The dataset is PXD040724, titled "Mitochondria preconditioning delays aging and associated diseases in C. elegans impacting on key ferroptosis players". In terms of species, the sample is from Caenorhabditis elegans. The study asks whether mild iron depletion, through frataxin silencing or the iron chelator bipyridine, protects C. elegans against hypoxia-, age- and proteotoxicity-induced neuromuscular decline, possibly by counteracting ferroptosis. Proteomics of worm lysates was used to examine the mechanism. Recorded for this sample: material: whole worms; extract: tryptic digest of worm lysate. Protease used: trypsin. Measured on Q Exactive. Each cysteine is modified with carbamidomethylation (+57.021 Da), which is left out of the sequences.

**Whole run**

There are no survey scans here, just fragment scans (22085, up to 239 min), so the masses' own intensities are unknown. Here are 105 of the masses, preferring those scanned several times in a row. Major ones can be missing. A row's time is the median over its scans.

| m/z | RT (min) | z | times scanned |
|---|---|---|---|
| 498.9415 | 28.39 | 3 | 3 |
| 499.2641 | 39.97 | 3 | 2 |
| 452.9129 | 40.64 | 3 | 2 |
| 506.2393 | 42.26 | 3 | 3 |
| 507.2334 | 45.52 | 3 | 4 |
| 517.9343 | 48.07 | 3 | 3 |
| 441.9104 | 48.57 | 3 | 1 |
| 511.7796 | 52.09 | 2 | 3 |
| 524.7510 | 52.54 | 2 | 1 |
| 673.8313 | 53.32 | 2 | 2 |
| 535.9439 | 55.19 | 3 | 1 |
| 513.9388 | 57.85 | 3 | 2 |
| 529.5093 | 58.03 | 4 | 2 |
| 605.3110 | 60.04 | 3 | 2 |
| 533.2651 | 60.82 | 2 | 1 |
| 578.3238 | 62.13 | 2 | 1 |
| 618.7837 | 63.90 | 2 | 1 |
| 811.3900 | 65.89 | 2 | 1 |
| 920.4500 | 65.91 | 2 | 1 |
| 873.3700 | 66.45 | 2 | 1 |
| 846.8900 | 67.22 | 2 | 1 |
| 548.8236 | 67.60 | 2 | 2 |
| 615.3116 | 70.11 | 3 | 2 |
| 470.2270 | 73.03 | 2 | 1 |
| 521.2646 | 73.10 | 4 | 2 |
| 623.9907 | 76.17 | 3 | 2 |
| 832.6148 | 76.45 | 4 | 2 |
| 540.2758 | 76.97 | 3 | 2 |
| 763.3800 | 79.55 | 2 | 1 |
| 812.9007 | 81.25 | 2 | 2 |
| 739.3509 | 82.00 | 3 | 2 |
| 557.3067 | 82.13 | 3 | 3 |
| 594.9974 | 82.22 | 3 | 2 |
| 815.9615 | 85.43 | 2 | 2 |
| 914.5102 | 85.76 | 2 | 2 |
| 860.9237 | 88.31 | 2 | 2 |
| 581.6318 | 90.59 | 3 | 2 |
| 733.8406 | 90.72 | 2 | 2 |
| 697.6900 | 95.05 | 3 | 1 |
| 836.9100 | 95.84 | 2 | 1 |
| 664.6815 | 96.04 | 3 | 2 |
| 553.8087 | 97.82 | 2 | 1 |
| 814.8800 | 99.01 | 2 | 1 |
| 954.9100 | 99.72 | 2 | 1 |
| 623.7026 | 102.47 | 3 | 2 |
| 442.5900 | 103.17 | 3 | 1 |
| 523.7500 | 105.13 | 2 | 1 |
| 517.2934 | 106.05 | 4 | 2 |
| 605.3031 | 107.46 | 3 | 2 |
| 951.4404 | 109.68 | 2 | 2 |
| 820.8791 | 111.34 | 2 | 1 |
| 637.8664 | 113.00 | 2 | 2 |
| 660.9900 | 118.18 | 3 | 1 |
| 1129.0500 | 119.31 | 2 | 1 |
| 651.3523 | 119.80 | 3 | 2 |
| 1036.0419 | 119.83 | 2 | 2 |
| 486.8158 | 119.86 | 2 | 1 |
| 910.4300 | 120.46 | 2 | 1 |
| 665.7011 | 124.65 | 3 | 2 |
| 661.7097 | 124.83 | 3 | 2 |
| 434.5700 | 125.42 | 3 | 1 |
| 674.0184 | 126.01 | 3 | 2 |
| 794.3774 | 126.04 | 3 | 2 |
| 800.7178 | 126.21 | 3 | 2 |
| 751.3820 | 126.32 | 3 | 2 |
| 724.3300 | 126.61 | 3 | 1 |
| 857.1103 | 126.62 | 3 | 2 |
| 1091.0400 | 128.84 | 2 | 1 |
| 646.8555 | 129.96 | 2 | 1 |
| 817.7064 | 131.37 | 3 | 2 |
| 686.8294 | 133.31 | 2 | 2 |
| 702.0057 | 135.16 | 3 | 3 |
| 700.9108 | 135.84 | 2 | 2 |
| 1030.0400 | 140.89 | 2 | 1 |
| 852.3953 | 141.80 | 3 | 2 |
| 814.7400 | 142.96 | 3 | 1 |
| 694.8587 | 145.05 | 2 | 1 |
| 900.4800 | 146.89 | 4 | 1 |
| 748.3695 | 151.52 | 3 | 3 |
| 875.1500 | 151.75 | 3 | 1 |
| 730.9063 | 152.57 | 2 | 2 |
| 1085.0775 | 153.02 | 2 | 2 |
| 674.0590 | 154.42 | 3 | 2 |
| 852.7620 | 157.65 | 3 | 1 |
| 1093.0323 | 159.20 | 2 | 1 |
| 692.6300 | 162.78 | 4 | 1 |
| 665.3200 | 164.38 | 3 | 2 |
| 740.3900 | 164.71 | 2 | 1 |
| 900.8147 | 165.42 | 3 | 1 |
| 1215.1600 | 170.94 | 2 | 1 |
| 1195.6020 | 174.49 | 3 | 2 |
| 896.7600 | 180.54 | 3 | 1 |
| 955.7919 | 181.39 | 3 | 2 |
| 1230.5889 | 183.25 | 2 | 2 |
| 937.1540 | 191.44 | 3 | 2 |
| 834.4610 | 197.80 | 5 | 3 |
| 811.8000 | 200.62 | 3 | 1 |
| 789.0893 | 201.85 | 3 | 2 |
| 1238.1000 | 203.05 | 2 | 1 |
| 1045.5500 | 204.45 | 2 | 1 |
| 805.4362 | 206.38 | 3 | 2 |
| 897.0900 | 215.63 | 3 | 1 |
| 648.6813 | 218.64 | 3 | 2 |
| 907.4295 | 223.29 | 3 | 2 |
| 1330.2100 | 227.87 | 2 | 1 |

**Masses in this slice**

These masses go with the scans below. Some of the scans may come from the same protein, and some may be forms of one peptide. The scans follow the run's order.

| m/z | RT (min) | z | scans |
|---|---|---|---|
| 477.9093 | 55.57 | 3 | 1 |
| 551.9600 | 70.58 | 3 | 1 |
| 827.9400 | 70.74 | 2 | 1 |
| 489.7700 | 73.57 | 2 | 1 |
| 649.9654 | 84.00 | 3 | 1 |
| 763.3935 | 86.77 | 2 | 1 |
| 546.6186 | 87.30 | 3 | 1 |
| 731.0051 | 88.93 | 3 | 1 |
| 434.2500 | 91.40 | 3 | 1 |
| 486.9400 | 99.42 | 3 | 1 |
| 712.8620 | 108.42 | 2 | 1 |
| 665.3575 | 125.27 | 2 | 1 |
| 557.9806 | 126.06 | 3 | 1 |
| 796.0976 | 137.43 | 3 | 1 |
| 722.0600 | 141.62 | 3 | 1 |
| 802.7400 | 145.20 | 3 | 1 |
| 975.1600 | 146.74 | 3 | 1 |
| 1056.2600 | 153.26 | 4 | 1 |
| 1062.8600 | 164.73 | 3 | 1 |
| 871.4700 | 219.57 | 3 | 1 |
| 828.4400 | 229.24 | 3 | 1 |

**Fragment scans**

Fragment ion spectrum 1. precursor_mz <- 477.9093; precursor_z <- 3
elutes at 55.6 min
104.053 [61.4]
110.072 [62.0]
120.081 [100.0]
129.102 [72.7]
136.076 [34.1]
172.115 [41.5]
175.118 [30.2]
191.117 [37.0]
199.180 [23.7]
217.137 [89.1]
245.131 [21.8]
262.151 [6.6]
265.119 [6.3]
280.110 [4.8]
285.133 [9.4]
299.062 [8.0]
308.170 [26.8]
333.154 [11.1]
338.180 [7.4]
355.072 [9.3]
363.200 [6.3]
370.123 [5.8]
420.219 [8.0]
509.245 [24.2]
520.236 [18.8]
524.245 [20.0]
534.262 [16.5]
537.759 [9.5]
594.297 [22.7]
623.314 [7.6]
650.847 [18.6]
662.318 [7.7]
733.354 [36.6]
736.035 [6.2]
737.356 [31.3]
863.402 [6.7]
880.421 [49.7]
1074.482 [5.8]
Likeliest peptide: MLLGHFAQNGTSR
Match confidence: 99%
Protein: Probable medium-chain specific acyl-CoA dehydrogenase 10, mitochondrial (acdh-10, Q22347)
Peak labels: 175.118 y1, 262.151 y2, 363.200 y3, 420.219 y4, 534.262 y5, 662.318 y6, 733.354 y7, 880.421 y8, 509.245 y9^2, 537.759 y10^2, 594.297 y11^2, 650.847 y12^2, 245.131 b2, 863.402 y8-NH3, 217.137 a2, 285.133 int(HF), 308.170 int(LGH), 104.053 immonium M, 110.072 immonium H, 120.081 immonium F

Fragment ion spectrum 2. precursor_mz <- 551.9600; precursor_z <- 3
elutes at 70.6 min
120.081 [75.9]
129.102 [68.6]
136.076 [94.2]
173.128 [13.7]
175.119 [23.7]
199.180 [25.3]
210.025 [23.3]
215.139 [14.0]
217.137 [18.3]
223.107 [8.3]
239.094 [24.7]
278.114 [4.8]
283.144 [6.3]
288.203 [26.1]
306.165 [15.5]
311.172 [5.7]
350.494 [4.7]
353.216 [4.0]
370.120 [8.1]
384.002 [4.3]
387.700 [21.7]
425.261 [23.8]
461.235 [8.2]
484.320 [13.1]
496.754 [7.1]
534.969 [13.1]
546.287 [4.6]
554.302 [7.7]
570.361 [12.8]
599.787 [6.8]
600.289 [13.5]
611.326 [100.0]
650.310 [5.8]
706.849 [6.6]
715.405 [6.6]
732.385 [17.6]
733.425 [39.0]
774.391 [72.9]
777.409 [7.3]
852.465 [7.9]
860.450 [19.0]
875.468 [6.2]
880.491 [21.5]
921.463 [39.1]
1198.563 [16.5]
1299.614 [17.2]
Likeliest peptide: KLLTGGYFYGEHLR
Match confidence: 99%
Protein: Probable 4-aminobutyrate aminotransferase, mitochondrial (gta-1, Q21217)
Peak labels: 175.119 y1, 288.203 y2, 425.261 y3, 554.302 y4, 611.326 y5, 306.165 y5^2, 774.391 y6, 387.700 y6^2, 921.463 y7, 461.235 y7^2, 1198.563 y10, 599.787 y10^2, 1299.614 y11, 650.310 y11^2, 706.849 y12^2, 570.361 b6, 733.425 b7, 880.491 b8, 715.405 b7-H2O, 546.287 precursor-NH3^3, 215.139 int(LT), 278.114 int(GGY), 120.081 immonium F, 136.076 immonium Y

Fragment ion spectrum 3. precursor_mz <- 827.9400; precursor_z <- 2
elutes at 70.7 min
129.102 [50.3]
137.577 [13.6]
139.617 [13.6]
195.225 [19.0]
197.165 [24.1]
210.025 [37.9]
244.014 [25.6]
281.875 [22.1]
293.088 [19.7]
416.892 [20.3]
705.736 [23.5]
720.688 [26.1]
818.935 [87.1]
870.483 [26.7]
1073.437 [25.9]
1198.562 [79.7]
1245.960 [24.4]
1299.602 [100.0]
Likeliest peptide: KLLTGGYFYGEHLR isolated at M+1
Match confidence: 60%
Protein: Probable 4-aminobutyrate aminotransferase, mitochondrial (gta-1, Q21217), if the peptide is right
Peak labels: 1198.562 y10, 1299.602 y11, 818.935 precursor-NH3^2

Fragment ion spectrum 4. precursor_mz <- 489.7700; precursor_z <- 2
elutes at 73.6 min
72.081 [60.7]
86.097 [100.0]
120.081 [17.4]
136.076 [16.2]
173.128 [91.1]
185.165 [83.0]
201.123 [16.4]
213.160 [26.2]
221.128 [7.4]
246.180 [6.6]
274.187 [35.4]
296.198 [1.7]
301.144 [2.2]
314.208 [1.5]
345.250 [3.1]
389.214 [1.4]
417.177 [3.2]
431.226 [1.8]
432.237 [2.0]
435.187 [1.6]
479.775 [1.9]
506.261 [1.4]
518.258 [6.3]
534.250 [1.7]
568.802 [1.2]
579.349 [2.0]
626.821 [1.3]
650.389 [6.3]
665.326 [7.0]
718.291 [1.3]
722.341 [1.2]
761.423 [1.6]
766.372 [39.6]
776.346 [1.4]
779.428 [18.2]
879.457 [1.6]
Likeliest peptide: VITFEDVR
Match confidence: 90%
Protein: Probable medium-chain specific acyl-CoA dehydrogenase 10, mitochondrial (acdh-10, Q22347)
Peak labels: 274.187 y2, 389.214 y3, 518.258 y4, 665.326 y5, 766.372 y6, 879.457 y7, 213.160 b2, 314.208 b3, 431.226 y7-H2O^2, 296.198 b3-H2O, 185.165 a2, 72.081 immonium V, 86.097 immonium L/I, 120.081 immonium F

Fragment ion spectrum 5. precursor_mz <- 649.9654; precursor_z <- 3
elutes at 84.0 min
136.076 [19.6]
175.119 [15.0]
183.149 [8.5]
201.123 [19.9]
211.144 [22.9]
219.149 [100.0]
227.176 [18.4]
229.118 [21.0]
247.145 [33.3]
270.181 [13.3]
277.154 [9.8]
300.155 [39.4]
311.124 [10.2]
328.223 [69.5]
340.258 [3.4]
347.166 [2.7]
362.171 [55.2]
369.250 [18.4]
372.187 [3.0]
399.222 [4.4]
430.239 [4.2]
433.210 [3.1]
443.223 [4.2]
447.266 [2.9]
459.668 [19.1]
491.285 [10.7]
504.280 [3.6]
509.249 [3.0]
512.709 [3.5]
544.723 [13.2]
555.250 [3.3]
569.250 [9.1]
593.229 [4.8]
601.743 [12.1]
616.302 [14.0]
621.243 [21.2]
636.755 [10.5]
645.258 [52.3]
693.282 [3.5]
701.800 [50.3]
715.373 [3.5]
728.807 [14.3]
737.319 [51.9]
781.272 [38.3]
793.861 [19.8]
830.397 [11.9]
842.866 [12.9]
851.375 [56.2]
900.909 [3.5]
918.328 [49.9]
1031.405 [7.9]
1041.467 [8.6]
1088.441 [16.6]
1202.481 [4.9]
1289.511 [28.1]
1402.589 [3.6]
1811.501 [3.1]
Likeliest peptide: FVDLAISNGLHCGGCGDR
Match confidence: 99%
Protein: Probable 4-aminobutyrate aminotransferase, mitochondrial (gta-1, Q21217)
Peak labels: 175.119 y1, 347.166 y3, 621.243 y6, 311.124 y6^2, 781.272 y7, 918.328 y8, 459.668 y8^2, 1031.405 y9, 1088.441 y10, 544.723 y10^2, 1202.481 y11, 601.743 y11^2, 1289.511 y12, 645.258 y12^2, 1402.589 y13, 701.800 y13^2, 737.319 y14^2, 793.861 y15^2, 851.375 y16^2, 900.909 y17^2, 247.145 b2, 362.171 b3, 593.229 y11-NH3^2, 693.282 y13-NH3^2, 728.807 y14-NH3^2, 842.866 y16-NH3^2, 219.149 a2, 201.123 int(IS), 229.118 int(DL), 300.155 int(DLA), 372.187 int(ISNG), 399.222 int(VDLA)

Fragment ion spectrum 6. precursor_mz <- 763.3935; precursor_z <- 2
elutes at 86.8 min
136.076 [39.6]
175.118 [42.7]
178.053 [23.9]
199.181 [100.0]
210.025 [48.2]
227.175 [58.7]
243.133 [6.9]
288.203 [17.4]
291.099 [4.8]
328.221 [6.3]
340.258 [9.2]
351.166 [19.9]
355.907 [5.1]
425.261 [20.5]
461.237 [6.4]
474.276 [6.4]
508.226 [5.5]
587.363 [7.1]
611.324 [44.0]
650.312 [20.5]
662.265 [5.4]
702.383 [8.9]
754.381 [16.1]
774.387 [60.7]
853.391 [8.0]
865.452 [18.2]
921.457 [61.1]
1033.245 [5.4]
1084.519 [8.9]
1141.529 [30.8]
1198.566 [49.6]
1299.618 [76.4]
Relative to scan 2, the neutral mass is about 128.09 Da lighter. The peaks in common include scan 2's y3, y5, y6, y7, y7^2, y10, y11 and y11^2.
Likeliest peptide: LLTGGYFYGEHLR
Match confidence: 99%
Protein: Probable 4-aminobutyrate aminotransferase, mitochondrial (gta-1, Q21217)
Peak labels: 175.118 y1, 288.203 y2, 425.261 y3, 611.324 y5, 774.387 y6, 921.457 y7, 461.237 y7^2, 1084.519 y8, 1141.529 y9, 1198.566 y10, 1299.618 y11, 650.312 y11^2, 227.175 b2, 328.221 b3, 199.181 a2, 754.381 precursor-H2O^2, 136.076 immonium Y

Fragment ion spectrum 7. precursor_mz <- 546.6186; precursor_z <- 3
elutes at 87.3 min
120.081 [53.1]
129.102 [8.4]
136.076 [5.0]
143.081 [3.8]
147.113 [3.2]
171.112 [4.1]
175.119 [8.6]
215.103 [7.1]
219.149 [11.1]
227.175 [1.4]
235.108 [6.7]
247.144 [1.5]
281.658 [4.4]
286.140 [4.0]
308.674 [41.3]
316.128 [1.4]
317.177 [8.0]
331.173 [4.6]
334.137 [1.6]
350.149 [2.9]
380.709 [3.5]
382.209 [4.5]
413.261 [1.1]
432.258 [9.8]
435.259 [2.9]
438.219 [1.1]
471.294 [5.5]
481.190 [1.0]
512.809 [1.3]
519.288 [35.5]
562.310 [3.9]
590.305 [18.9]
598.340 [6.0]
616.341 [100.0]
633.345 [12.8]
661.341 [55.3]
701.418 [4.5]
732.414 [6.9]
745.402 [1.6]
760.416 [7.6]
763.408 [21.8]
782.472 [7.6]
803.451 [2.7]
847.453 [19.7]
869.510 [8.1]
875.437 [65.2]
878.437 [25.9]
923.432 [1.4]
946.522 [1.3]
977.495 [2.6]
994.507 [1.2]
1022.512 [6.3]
Likeliest peptide: GRGTFAAVDFPSGSLR
Match confidence: 99%
Protein: Probable 4-aminobutyrate aminotransferase, mitochondrial (gta-1, Q21217)
Peak labels: 175.119 y1, 432.258 y4, 519.288 y5, 616.341 y6, 308.674 y6^2, 763.408 y7, 382.209 y7^2, 878.437 y8, 977.495 y9, 590.305 b6, 661.341 b7, 331.173 b7^2, 760.416 b8, 380.709 b8^2, 875.437 b9, 438.219 b9^2, 1022.512 b10, 745.402 y7-H2O, 562.310 a6, 633.345 a7, 732.414 a8, 994.507 a10, 143.081 int(AA), 171.112 int(AV), 215.103 int(VD), 286.140 int(AVD), 120.081 immonium F

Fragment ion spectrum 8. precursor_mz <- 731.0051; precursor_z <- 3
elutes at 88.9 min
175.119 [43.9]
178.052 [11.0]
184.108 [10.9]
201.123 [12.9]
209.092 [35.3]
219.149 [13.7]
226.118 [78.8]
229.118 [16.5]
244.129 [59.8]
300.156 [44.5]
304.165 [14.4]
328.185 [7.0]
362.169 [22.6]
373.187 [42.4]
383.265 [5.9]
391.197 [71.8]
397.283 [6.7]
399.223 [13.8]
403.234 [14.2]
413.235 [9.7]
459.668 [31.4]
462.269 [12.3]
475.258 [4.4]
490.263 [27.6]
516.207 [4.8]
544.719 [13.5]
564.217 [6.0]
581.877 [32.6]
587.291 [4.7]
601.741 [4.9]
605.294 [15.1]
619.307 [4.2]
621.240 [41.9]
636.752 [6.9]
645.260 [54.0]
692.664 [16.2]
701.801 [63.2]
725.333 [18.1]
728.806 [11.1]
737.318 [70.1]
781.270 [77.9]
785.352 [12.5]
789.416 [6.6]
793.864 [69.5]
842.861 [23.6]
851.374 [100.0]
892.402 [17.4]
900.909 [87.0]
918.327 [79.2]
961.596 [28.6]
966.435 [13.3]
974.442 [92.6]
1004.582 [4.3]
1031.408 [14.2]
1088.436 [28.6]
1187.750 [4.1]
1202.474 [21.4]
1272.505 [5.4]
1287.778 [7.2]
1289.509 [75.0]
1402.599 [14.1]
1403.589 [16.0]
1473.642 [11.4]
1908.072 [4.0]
Relative to scan 5, this peptide measures about 243.12 Da heavier. Recurring here: that scan's y12, y12^2, y13, y13^2, y14^2, y15^2, y16^2 and y17^2. Moved by the same mass: scan 5's b2 to 490.263 (b4 here), b3 to 605.294 (b5 here).
Likeliest peptide: DKFVDLAISNGLHCGGCGDR
Match confidence: 99%
Protein: Probable 4-aminobutyrate aminotransferase, mitochondrial (gta-1, Q21217)
Peak labels: 175.119 y1, 564.217 y5, 621.240 y6, 781.270 y7, 918.327 y8, 459.668 y8^2, 1031.408 y9, 516.207 y9^2, 1088.436 y10, 544.719 y10^2, 1202.474 y11, 601.741 y11^2, 1289.509 y12, 645.260 y12^2, 1402.599 y13, 701.801 y13^2, 1473.642 y14, 737.318 y14^2, 793.864 y15^2, 851.374 y16^2, 900.909 y17^2, 974.442 y18^2, 692.664 y19^3, 244.129 b2, 391.197 b3, 490.263 b4, 605.294 b5, 789.416 b7, 636.752 y12-NH3^2, 728.806 y14-NH3^2, 785.352 y15-NH3^2, 842.861 y16-NH3^2, 892.402 y17-NH3^2, 226.118 b2-H2O, 373.187 b3-H2O, 462.269 a4, 725.333 precursor-NH3^3, 201.123 int(IS), 229.118 int(DL), 300.156 int(DLA), 328.185 int(VDL), 362.169 int(FVD), 399.223 int(VDLA), 475.258 int(FVDL)

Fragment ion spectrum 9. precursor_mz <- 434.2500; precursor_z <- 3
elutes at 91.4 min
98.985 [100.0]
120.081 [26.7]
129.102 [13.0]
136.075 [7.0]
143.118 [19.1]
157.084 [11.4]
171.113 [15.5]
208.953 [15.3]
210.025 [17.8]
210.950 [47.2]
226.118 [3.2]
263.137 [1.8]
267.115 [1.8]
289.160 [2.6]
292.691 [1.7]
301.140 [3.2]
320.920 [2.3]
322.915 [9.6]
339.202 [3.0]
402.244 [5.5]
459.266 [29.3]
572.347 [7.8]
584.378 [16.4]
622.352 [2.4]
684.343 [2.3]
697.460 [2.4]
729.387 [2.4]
Likeliest peptide: WKIETALGLNR
Match confidence: 90%
Protein: Serine or cysteine protease inhibitor (srp-6, G5EFH4)
Peak labels: 289.160 y2, 402.244 y3, 459.266 y4, 572.347 y5, 729.387 b6

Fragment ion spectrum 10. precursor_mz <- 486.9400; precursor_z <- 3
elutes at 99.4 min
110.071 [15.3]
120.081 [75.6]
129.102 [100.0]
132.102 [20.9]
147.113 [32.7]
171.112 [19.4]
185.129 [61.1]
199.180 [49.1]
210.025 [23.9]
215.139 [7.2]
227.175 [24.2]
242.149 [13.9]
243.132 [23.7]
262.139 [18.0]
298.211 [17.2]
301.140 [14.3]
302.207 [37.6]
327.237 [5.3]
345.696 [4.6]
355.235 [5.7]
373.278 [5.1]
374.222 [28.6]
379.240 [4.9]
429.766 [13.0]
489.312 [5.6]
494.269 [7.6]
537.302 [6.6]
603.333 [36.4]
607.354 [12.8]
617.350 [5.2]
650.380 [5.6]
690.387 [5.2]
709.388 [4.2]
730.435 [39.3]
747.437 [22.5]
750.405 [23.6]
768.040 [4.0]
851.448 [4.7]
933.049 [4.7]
Likeliest peptide: KHLDLTFDLLDK isolated at M+1
Match confidence: 99%
Protein: Probable 4-aminobutyrate aminotransferase, mitochondrial (gta-1, Q21217)
Peak labels: 147.113 y1, 262.139 y2, 603.333 y5, 750.405 y6, 851.448 y7, 379.240 b3, 494.269 b4, 607.354 b5, 129.102 y1-H2O, 690.387 b6-H2O, 345.696 b6-H2O^2, 110.071 immonium H, 120.081 immonium F

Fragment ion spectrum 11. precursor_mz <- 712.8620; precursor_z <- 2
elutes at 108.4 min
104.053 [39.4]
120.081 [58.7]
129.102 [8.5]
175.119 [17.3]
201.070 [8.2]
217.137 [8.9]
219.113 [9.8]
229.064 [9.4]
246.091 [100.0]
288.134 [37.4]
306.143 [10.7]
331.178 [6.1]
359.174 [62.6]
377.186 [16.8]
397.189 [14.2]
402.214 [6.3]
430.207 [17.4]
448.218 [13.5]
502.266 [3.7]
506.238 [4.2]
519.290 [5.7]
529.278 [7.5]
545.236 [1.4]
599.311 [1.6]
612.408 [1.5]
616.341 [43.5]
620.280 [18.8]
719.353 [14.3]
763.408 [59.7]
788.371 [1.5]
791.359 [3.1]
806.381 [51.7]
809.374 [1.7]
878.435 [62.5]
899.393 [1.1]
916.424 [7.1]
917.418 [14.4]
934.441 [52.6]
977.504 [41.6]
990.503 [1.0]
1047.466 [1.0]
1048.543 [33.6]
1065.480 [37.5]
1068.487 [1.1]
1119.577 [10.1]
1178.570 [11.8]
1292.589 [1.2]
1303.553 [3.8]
Relative to scan 7, the neutral mass is about 213.12 Da lighter. Recurring here: that scan's y1, y5, y6, y7, y8 and y9. Shifted by that mass: that scan's b6 to 377.186 (b4 here), b7 to 448.218 (b5 here), b10 to 809.374 (b8 here).
Likeliest peptide: GTFAAVDFPSGSLR
Match confidence: 99%
Protein: Probable 4-aminobutyrate aminotransferase, mitochondrial (gta-1, Q21217)
Peak labels: 175.119 y1, 519.290 y5, 616.341 y6, 763.408 y7, 878.435 y8, 977.504 y9, 1048.543 y10, 1119.577 y11, 306.143 b3, 377.186 b4, 448.218 b5, 809.374 b8, 502.266 y5-NH3, 599.311 y6-NH3, 288.134 b3-H2O, 359.174 b4-H2O, 430.207 b5-H2O, 529.278 b6-H2O, 219.113 int(FA), 120.081 immonium F
Further peaks fit a co-eluting peptide: MNLMQSVNEAMR (2+, m/z 712.33): 246.091 b2, 506.238 y4, 620.280 y5, 719.353 y6, 806.381 y7, 934.441 y8, 1065.480 y9, 1178.570 y10

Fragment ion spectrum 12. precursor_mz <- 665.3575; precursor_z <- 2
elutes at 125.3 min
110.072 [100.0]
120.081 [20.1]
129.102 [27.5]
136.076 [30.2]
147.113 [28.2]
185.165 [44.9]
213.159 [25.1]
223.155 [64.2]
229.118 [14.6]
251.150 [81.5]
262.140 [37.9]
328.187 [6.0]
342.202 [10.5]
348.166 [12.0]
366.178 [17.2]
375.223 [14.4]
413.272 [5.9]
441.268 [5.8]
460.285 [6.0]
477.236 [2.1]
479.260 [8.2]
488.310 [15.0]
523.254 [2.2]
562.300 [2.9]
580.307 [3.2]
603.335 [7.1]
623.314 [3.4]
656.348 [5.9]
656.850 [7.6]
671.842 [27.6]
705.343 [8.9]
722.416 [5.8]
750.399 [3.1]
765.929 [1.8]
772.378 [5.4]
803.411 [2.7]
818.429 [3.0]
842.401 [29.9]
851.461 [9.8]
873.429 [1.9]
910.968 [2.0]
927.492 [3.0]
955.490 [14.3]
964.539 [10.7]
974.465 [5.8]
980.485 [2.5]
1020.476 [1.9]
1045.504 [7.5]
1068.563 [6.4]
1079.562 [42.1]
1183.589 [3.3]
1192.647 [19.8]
Likeliest peptide: HLDLTFDLLDK
Match confidence: 99%
Protein: Probable 4-aminobutyrate aminotransferase, mitochondrial (gta-1, Q21217)
Peak labels: 147.113 y1, 262.140 y2, 375.223 y3, 488.310 y4, 603.335 y5, 750.399 y6, 851.461 y7, 964.539 y8, 1079.562 y9, 1192.647 y10, 251.150 b2, 366.178 b3, 479.260 b4, 580.307 b5, 842.401 b7, 955.490 b8, 1068.563 b9, 1183.589 b10, 129.102 y1-H2O, 348.166 b3-H2O, 562.300 b5-H2O, 223.155 a2, 927.492 a8, 656.348 precursor-H2O^2, 656.850 precursor-NH3^2, 229.118 int(LD), 342.202 int(LDL), 477.236 int(DLTF), 110.072 immonium H, 120.081 immonium F
Further peaks fit a co-eluting peptide: LVLDIVPTVATTHVTEMR (3+, m/z 665.70): 213.159 b2, 441.268 b4, 772.378 y6, 873.429 y7, 974.465 y8, 1045.504 y9

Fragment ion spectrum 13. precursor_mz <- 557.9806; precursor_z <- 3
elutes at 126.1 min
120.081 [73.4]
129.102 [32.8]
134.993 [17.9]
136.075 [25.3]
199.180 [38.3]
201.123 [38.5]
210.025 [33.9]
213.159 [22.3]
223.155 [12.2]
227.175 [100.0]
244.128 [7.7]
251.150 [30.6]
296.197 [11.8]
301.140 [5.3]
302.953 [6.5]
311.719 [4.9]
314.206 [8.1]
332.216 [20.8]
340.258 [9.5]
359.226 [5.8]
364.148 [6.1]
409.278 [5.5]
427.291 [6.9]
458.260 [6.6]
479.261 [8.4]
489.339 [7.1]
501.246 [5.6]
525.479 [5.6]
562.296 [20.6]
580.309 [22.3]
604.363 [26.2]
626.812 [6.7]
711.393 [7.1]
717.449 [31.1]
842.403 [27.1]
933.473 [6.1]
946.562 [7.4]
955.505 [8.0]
Against scan 12, the neutral mass is about 342.22 Da heavier. Shared peaks include scan 12's b2, b4, b5 and b7. Shifted by that mass: that scan's y1 to 489.339 (y4 here), y2 to 604.363 (y5 here), y3 to 717.449 (y6 here).
Likeliest peptide: HLDLTFDLLDKTLK
Match confidence: 99%
Protein: Probable 4-aminobutyrate aminotransferase, mitochondrial (gta-1, Q21217)
Peak labels: 489.339 y4, 604.363 y5, 717.449 y6, 359.226 y6^2, 711.393 y12^2, 251.150 b2, 479.261 b4, 580.309 b5, 842.403 b7, 129.102 y1-H2O, 562.296 b5-H2O, 223.155 a2, 364.148 int(TFD), 458.260 int(LDKT), 120.081 immonium F

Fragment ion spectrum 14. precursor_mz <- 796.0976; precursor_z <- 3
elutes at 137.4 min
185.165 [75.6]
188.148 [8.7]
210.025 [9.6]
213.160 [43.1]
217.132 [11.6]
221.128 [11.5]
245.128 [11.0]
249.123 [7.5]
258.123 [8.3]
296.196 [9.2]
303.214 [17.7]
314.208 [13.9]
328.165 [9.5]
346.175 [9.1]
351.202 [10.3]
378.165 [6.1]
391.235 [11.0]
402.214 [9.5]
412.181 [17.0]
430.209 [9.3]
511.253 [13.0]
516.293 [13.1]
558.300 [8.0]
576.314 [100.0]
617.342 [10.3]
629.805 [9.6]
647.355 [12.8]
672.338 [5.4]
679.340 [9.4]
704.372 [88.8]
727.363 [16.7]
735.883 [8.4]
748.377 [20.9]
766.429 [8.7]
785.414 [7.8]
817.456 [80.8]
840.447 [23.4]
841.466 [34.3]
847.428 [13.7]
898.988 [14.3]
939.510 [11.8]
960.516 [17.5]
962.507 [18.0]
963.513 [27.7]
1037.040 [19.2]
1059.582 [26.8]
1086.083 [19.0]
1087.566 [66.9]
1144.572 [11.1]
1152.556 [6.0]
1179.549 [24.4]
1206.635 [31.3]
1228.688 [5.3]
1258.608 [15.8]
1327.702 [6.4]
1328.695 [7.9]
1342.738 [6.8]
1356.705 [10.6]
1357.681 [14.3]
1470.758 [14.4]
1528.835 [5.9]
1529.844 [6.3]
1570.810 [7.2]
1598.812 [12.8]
Likeliest peptide: VITFEDVRVPAENVLGAPGAGFK
Match confidence: 99%
Protein: Probable medium-chain specific acyl-CoA dehydrogenase 10, mitochondrial (acdh-10, Q22347)
Peak labels: 351.202 y3, 576.314 y6, 647.355 y7, 704.372 y8, 817.456 y9, 1327.702 y14, 841.466 y17^2, 898.988 y18^2, 963.513 y19^2, 1037.040 y20^2, 1087.566 y21^2, 213.160 b2, 314.208 b3, 960.516 b8, 1059.582 b9, 1356.705 b12, 1470.758 b13, 735.883 b13^2, 785.414 b14^2, 296.196 b3-H2O, 727.363 b13-NH3^2, 185.165 a2, 221.128 int(TF-CO), 249.123 int(TF), 378.165 int(TFE), 412.181 int(PAEN), 430.209 int(PGAGF), 511.253 int(PAENV), 1328.695 y14 13C

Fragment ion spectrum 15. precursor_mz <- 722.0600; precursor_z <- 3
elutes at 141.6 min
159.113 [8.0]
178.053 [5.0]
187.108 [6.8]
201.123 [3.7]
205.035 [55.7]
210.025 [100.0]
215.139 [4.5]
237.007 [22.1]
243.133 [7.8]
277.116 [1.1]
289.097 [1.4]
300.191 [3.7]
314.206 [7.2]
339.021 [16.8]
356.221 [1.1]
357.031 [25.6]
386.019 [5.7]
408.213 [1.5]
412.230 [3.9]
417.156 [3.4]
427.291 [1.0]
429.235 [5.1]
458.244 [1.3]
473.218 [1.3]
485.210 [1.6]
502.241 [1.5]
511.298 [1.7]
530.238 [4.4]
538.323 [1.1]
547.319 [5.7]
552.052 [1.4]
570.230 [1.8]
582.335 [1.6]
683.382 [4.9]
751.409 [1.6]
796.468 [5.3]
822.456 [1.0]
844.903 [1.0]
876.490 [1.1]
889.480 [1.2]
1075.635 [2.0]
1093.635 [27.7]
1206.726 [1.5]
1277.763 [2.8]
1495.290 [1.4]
Likeliest peptide: SVLELGCGAALPSILTAVHGAK
Match confidence: 90%
Protein: protein-histidine N-methyltransferase (metl-18, Q21069)
Peak labels: 412.230 y4, 511.298 y5, 582.335 y6, 683.382 y7, 796.468 y8, 1093.635 y11, 547.319 y11^2, 1206.726 y12, 1277.763 y13, 187.108 b2, 300.191 b3, 429.235 b4, 201.123 y2-NH3, 1075.635 y11-H2O, 159.113 a2, 289.097 int(CGA), 314.206 int(SIL)

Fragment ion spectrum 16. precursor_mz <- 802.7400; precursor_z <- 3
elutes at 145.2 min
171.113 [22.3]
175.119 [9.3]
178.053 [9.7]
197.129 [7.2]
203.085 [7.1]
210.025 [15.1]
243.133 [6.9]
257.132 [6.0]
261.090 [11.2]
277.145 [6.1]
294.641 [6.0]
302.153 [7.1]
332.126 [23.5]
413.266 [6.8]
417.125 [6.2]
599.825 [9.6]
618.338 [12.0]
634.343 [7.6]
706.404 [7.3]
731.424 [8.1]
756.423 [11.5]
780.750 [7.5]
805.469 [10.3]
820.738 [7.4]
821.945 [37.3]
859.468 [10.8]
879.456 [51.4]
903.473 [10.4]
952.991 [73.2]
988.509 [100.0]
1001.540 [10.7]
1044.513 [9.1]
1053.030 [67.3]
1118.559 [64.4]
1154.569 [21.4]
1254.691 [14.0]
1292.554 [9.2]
Likeliest peptide: VAMEAFDMTRPGVAAGALGLSWR
Match confidence: 99%
Protein: Probable medium-chain specific acyl-CoA dehydrogenase 10, mitochondrial (acdh-10, Q22347)
Peak labels: 175.119 y1, 618.338 y5, 731.424 y6, 859.468 y8, 1001.540 y10, 1254.691 y13, 756.423 y15^2, 821.945 y16^2, 879.456 y17^2, 952.991 y18^2, 988.509 y19^2, 1053.030 y20^2, 1118.559 y21^2, 171.113 b2, 302.153 b3, 1044.513 y20-NH3^2, 203.085 int(AM), 261.090 int(ME), 332.126 int(AME)

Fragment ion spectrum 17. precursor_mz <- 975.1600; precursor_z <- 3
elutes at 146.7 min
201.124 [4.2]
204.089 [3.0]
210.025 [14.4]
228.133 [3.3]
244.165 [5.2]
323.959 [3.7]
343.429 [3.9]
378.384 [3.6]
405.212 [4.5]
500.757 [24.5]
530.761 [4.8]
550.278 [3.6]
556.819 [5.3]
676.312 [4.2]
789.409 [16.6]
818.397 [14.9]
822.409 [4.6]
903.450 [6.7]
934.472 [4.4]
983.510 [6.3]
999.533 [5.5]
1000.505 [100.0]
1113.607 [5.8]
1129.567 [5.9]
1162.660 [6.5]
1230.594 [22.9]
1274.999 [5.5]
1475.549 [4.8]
Likeliest peptide: YLGALAAEPIIASYCVTEPGAGSDVNGVK isolated at M+1
Match confidence: 90%
Protein: Probable medium-chain specific acyl-CoA dehydrogenase 10, mitochondrial (acdh-10, Q22347)
Peak labels: 903.450 y10, 1000.505 y11, 500.757 y11^2, 1230.594 y13, 405.212 b4, 789.409 b8, 201.124 int(VT)

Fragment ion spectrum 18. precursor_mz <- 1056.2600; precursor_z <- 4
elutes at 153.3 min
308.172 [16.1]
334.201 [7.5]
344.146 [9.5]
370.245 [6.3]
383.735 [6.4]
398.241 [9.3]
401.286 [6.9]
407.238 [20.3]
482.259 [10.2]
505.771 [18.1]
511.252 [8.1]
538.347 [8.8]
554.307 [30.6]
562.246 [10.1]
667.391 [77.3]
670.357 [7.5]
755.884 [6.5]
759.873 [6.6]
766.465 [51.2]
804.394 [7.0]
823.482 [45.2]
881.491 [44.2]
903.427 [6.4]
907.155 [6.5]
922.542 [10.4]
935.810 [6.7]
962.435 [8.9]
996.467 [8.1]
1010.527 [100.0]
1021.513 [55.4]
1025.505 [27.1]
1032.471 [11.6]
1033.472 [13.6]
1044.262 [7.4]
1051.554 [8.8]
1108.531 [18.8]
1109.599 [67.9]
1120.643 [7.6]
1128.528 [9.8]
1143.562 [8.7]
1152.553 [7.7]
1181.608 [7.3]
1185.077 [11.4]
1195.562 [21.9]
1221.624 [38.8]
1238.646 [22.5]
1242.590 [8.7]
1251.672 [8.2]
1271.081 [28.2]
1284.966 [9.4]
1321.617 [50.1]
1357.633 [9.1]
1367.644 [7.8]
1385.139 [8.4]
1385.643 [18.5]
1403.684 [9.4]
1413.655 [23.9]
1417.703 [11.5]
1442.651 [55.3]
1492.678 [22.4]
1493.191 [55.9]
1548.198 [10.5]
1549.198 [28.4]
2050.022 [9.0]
Likeliest peptide: HGIVFIVDEVQ[Deamidated]TGGGATGDIWAHDHWNLSSPPDMVTFSK
Match confidence: 45%
Alternative assignments: HGIVFIVDEVQTGGGATGDIWAHDHWN[Deamidated]LSSPPDMVTFSK, 35%
These differ only in where the modification sits.
Protein: Probable 4-aminobutyrate aminotransferase, mitochondrial (gta-1, Q21217), if the peptide is right
Peak labels for the first candidate: 482.259 y4, 1021.513 y9, 511.252 y9^2, 1108.531 y10, 1195.562 y11, 1385.139 y25^2, 1413.655 y26^2, 1492.678 y28^2, 308.172 b3, 407.238 b4, 554.307 b5, 667.391 b6, 334.201 b6^2, 766.465 b7, 383.735 b7^2, 881.491 b8, 1010.527 b9, 505.771 b9^2, 1109.599 b10, 1238.646 b11, 670.357 b12^2, 755.884 b15^2, 1548.198 y29-H2O^2, 1221.624 b11-NH3, 1549.198 b29-NH3^2, 344.146 int(VDE), 1385.643 y25^2 13C, 1493.191 y28^2 13C

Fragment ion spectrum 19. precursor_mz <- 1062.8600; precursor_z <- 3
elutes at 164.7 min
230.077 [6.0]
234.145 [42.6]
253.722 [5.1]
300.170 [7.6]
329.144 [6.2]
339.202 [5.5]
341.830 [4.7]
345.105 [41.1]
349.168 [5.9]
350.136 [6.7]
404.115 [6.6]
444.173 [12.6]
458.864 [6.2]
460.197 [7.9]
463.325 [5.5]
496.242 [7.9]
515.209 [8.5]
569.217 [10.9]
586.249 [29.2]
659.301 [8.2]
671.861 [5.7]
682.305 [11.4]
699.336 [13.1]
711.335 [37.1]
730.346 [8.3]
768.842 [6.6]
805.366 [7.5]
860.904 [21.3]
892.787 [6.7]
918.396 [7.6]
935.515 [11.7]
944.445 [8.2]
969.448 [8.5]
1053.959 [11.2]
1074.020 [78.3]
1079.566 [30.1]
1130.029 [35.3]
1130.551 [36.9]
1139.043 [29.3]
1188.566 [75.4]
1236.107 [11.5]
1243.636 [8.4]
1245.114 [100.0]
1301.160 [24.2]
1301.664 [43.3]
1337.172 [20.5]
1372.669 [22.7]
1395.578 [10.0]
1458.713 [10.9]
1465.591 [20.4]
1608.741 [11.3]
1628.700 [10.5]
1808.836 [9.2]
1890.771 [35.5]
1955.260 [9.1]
Likeliest peptide: DNDVAAIIVEPIQAEGGDHYGSPAFFQGLR
Match confidence: 90%
Protein: Probable 4-aminobutyrate aminotransferase, mitochondrial (gta-1, Q21217)
Peak labels: 935.515 y8, 1079.566 y10, 1608.741 y15, 1808.836 y17, 1074.020 y20^2, 1301.160 y24^2, 230.077 b2, 345.105 b3, 444.173 b4, 515.209 b5, 586.249 b6, 699.336 b7, 1130.029 y21-NH3^2, 1236.107 y23-NH3^2, 569.217 b6-NH3, 682.305 b7-NH3, 329.144 int(NDV), 339.202 int(PIQ), 1301.664 y24^2 13C

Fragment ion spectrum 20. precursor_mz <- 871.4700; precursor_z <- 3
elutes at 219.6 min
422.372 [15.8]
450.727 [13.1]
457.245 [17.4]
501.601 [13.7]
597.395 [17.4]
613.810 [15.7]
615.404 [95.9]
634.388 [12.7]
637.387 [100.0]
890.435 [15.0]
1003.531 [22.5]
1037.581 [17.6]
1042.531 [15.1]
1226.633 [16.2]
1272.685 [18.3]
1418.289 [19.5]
Likeliest peptide: KIINPDSISEELVAVLTNAFYFK isolated at M+1
Match confidence: 60%
Protein: Serine or cysteine protease inhibitor (srp-6, G5EFH4), if the peptide is right
Peak labels: 457.245 y3, 890.435 y7, 1003.531 y8, 1272.685 y11, 1226.633 b11, 613.810 b11^2

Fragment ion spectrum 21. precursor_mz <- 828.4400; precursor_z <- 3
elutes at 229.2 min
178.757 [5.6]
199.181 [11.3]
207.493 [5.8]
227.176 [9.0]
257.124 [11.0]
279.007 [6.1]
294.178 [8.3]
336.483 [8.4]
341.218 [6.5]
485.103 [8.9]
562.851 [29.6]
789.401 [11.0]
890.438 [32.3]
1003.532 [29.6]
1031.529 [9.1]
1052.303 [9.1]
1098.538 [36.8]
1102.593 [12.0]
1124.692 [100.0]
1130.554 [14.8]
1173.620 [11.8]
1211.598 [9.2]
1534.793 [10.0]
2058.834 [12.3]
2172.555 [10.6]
Likeliest peptide: IINPDSISEELVAVLTNAFYFK
Match confidence: 90%
Protein: Serine or cysteine protease inhibitor (srp-6, G5EFH4)
Peak labels: 294.178 y2, 789.401 y6, 890.438 y7, 1003.532 y8, 1102.593 y9, 1173.620 y10, 227.176 b2, 341.218 b3, 1098.538 b10, 1211.598 b11, 199.181 a2

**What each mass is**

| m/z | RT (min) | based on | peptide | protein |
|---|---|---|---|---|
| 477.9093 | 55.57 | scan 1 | MLLGHFAQNGTSR | acdh-10 |
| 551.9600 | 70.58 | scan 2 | KLLTGGYFYGEHLR | gta-1 |
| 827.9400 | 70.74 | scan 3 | KLLTGGYFYGEHLR isolated at M+1 (uncertain) | gta-1, if the peptide is right |
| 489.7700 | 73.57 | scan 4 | VITFEDVR | acdh-10 |
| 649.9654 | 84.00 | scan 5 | FVDLAISNGLHCGGCGDR | gta-1 |
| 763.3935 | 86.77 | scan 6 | LLTGGYFYGEHLR | gta-1 |
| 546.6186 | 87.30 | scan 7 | GRGTFAAVDFPSGSLR | gta-1 |
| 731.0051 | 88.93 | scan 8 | DKFVDLAISNGLHCGGCGDR | gta-1 |
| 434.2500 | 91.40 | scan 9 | WKIETALGLNR | srp-6 |
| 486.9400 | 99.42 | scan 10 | KHLDLTFDLLDK isolated at M+1 | gta-1 |
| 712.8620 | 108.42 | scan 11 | GTFAAVDFPSGSLR | gta-1 |
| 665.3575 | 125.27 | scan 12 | HLDLTFDLLDK | gta-1 |
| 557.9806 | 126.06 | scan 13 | HLDLTFDLLDKTLK | gta-1 |
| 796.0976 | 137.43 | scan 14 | VITFEDVRVPAENVLGAPGAGFK | acdh-10 |
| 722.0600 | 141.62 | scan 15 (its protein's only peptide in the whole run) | SVLELGCGAALPSILTAVHGAK | metl-18 (rests on one peptide) |
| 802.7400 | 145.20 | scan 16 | VAMEAFDMTRPGVAAGALGLSWR | acdh-10 |
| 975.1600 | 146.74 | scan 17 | YLGALAAEPIIASYCVTEPGAGSDVNGVK isolated at M+1 | acdh-10 |
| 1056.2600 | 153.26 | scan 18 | HGIVFIVDEVQ[Deamidated]TGGGATGDIWAHDHWNLSSPPDMVTFSK (only a guess) | gta-1, if the peptide is right |
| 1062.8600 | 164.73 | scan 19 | DNDVAAIIVEPIQAEGGDHYGSPAFFQGLR | gta-1 |
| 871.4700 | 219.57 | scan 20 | KIINPDSISEELVAVLTNAFYFK isolated at M+1 (uncertain) | srp-6, if the peptide is right |
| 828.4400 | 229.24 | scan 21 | IINPDSISEELVAVLTNAFYFK | srp-6 |

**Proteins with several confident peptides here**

- Scans 1, 4, 14, 16 and 17: 5 peptides of Probable medium-chain specific acyl-CoA dehydrogenase 10, mitochondrial (acdh-10, Q22347). These scans cover residues 135-163, 239-284 and 404-416 of its 417 residues.
- Scans 2, 5, 6, 7, 8, 10, 11, 12, 13 and 19: 10 peptides of Probable 4-aminobutyrate aminotransferase, mitochondrial (gta-1, Q21217). These scans cover residues 268-297, 342-355, 419-454 and 467-481 of its 483 residues. Scans 3 and 18 may belong here too.
- Scans 9 and 21: 2 peptides of Serine or cysteine protease inhibitor (srp-6, G5EFH4). These scans cover residues 153-174 and 275-285 of its 375 residues. Scan 20 may belong here too.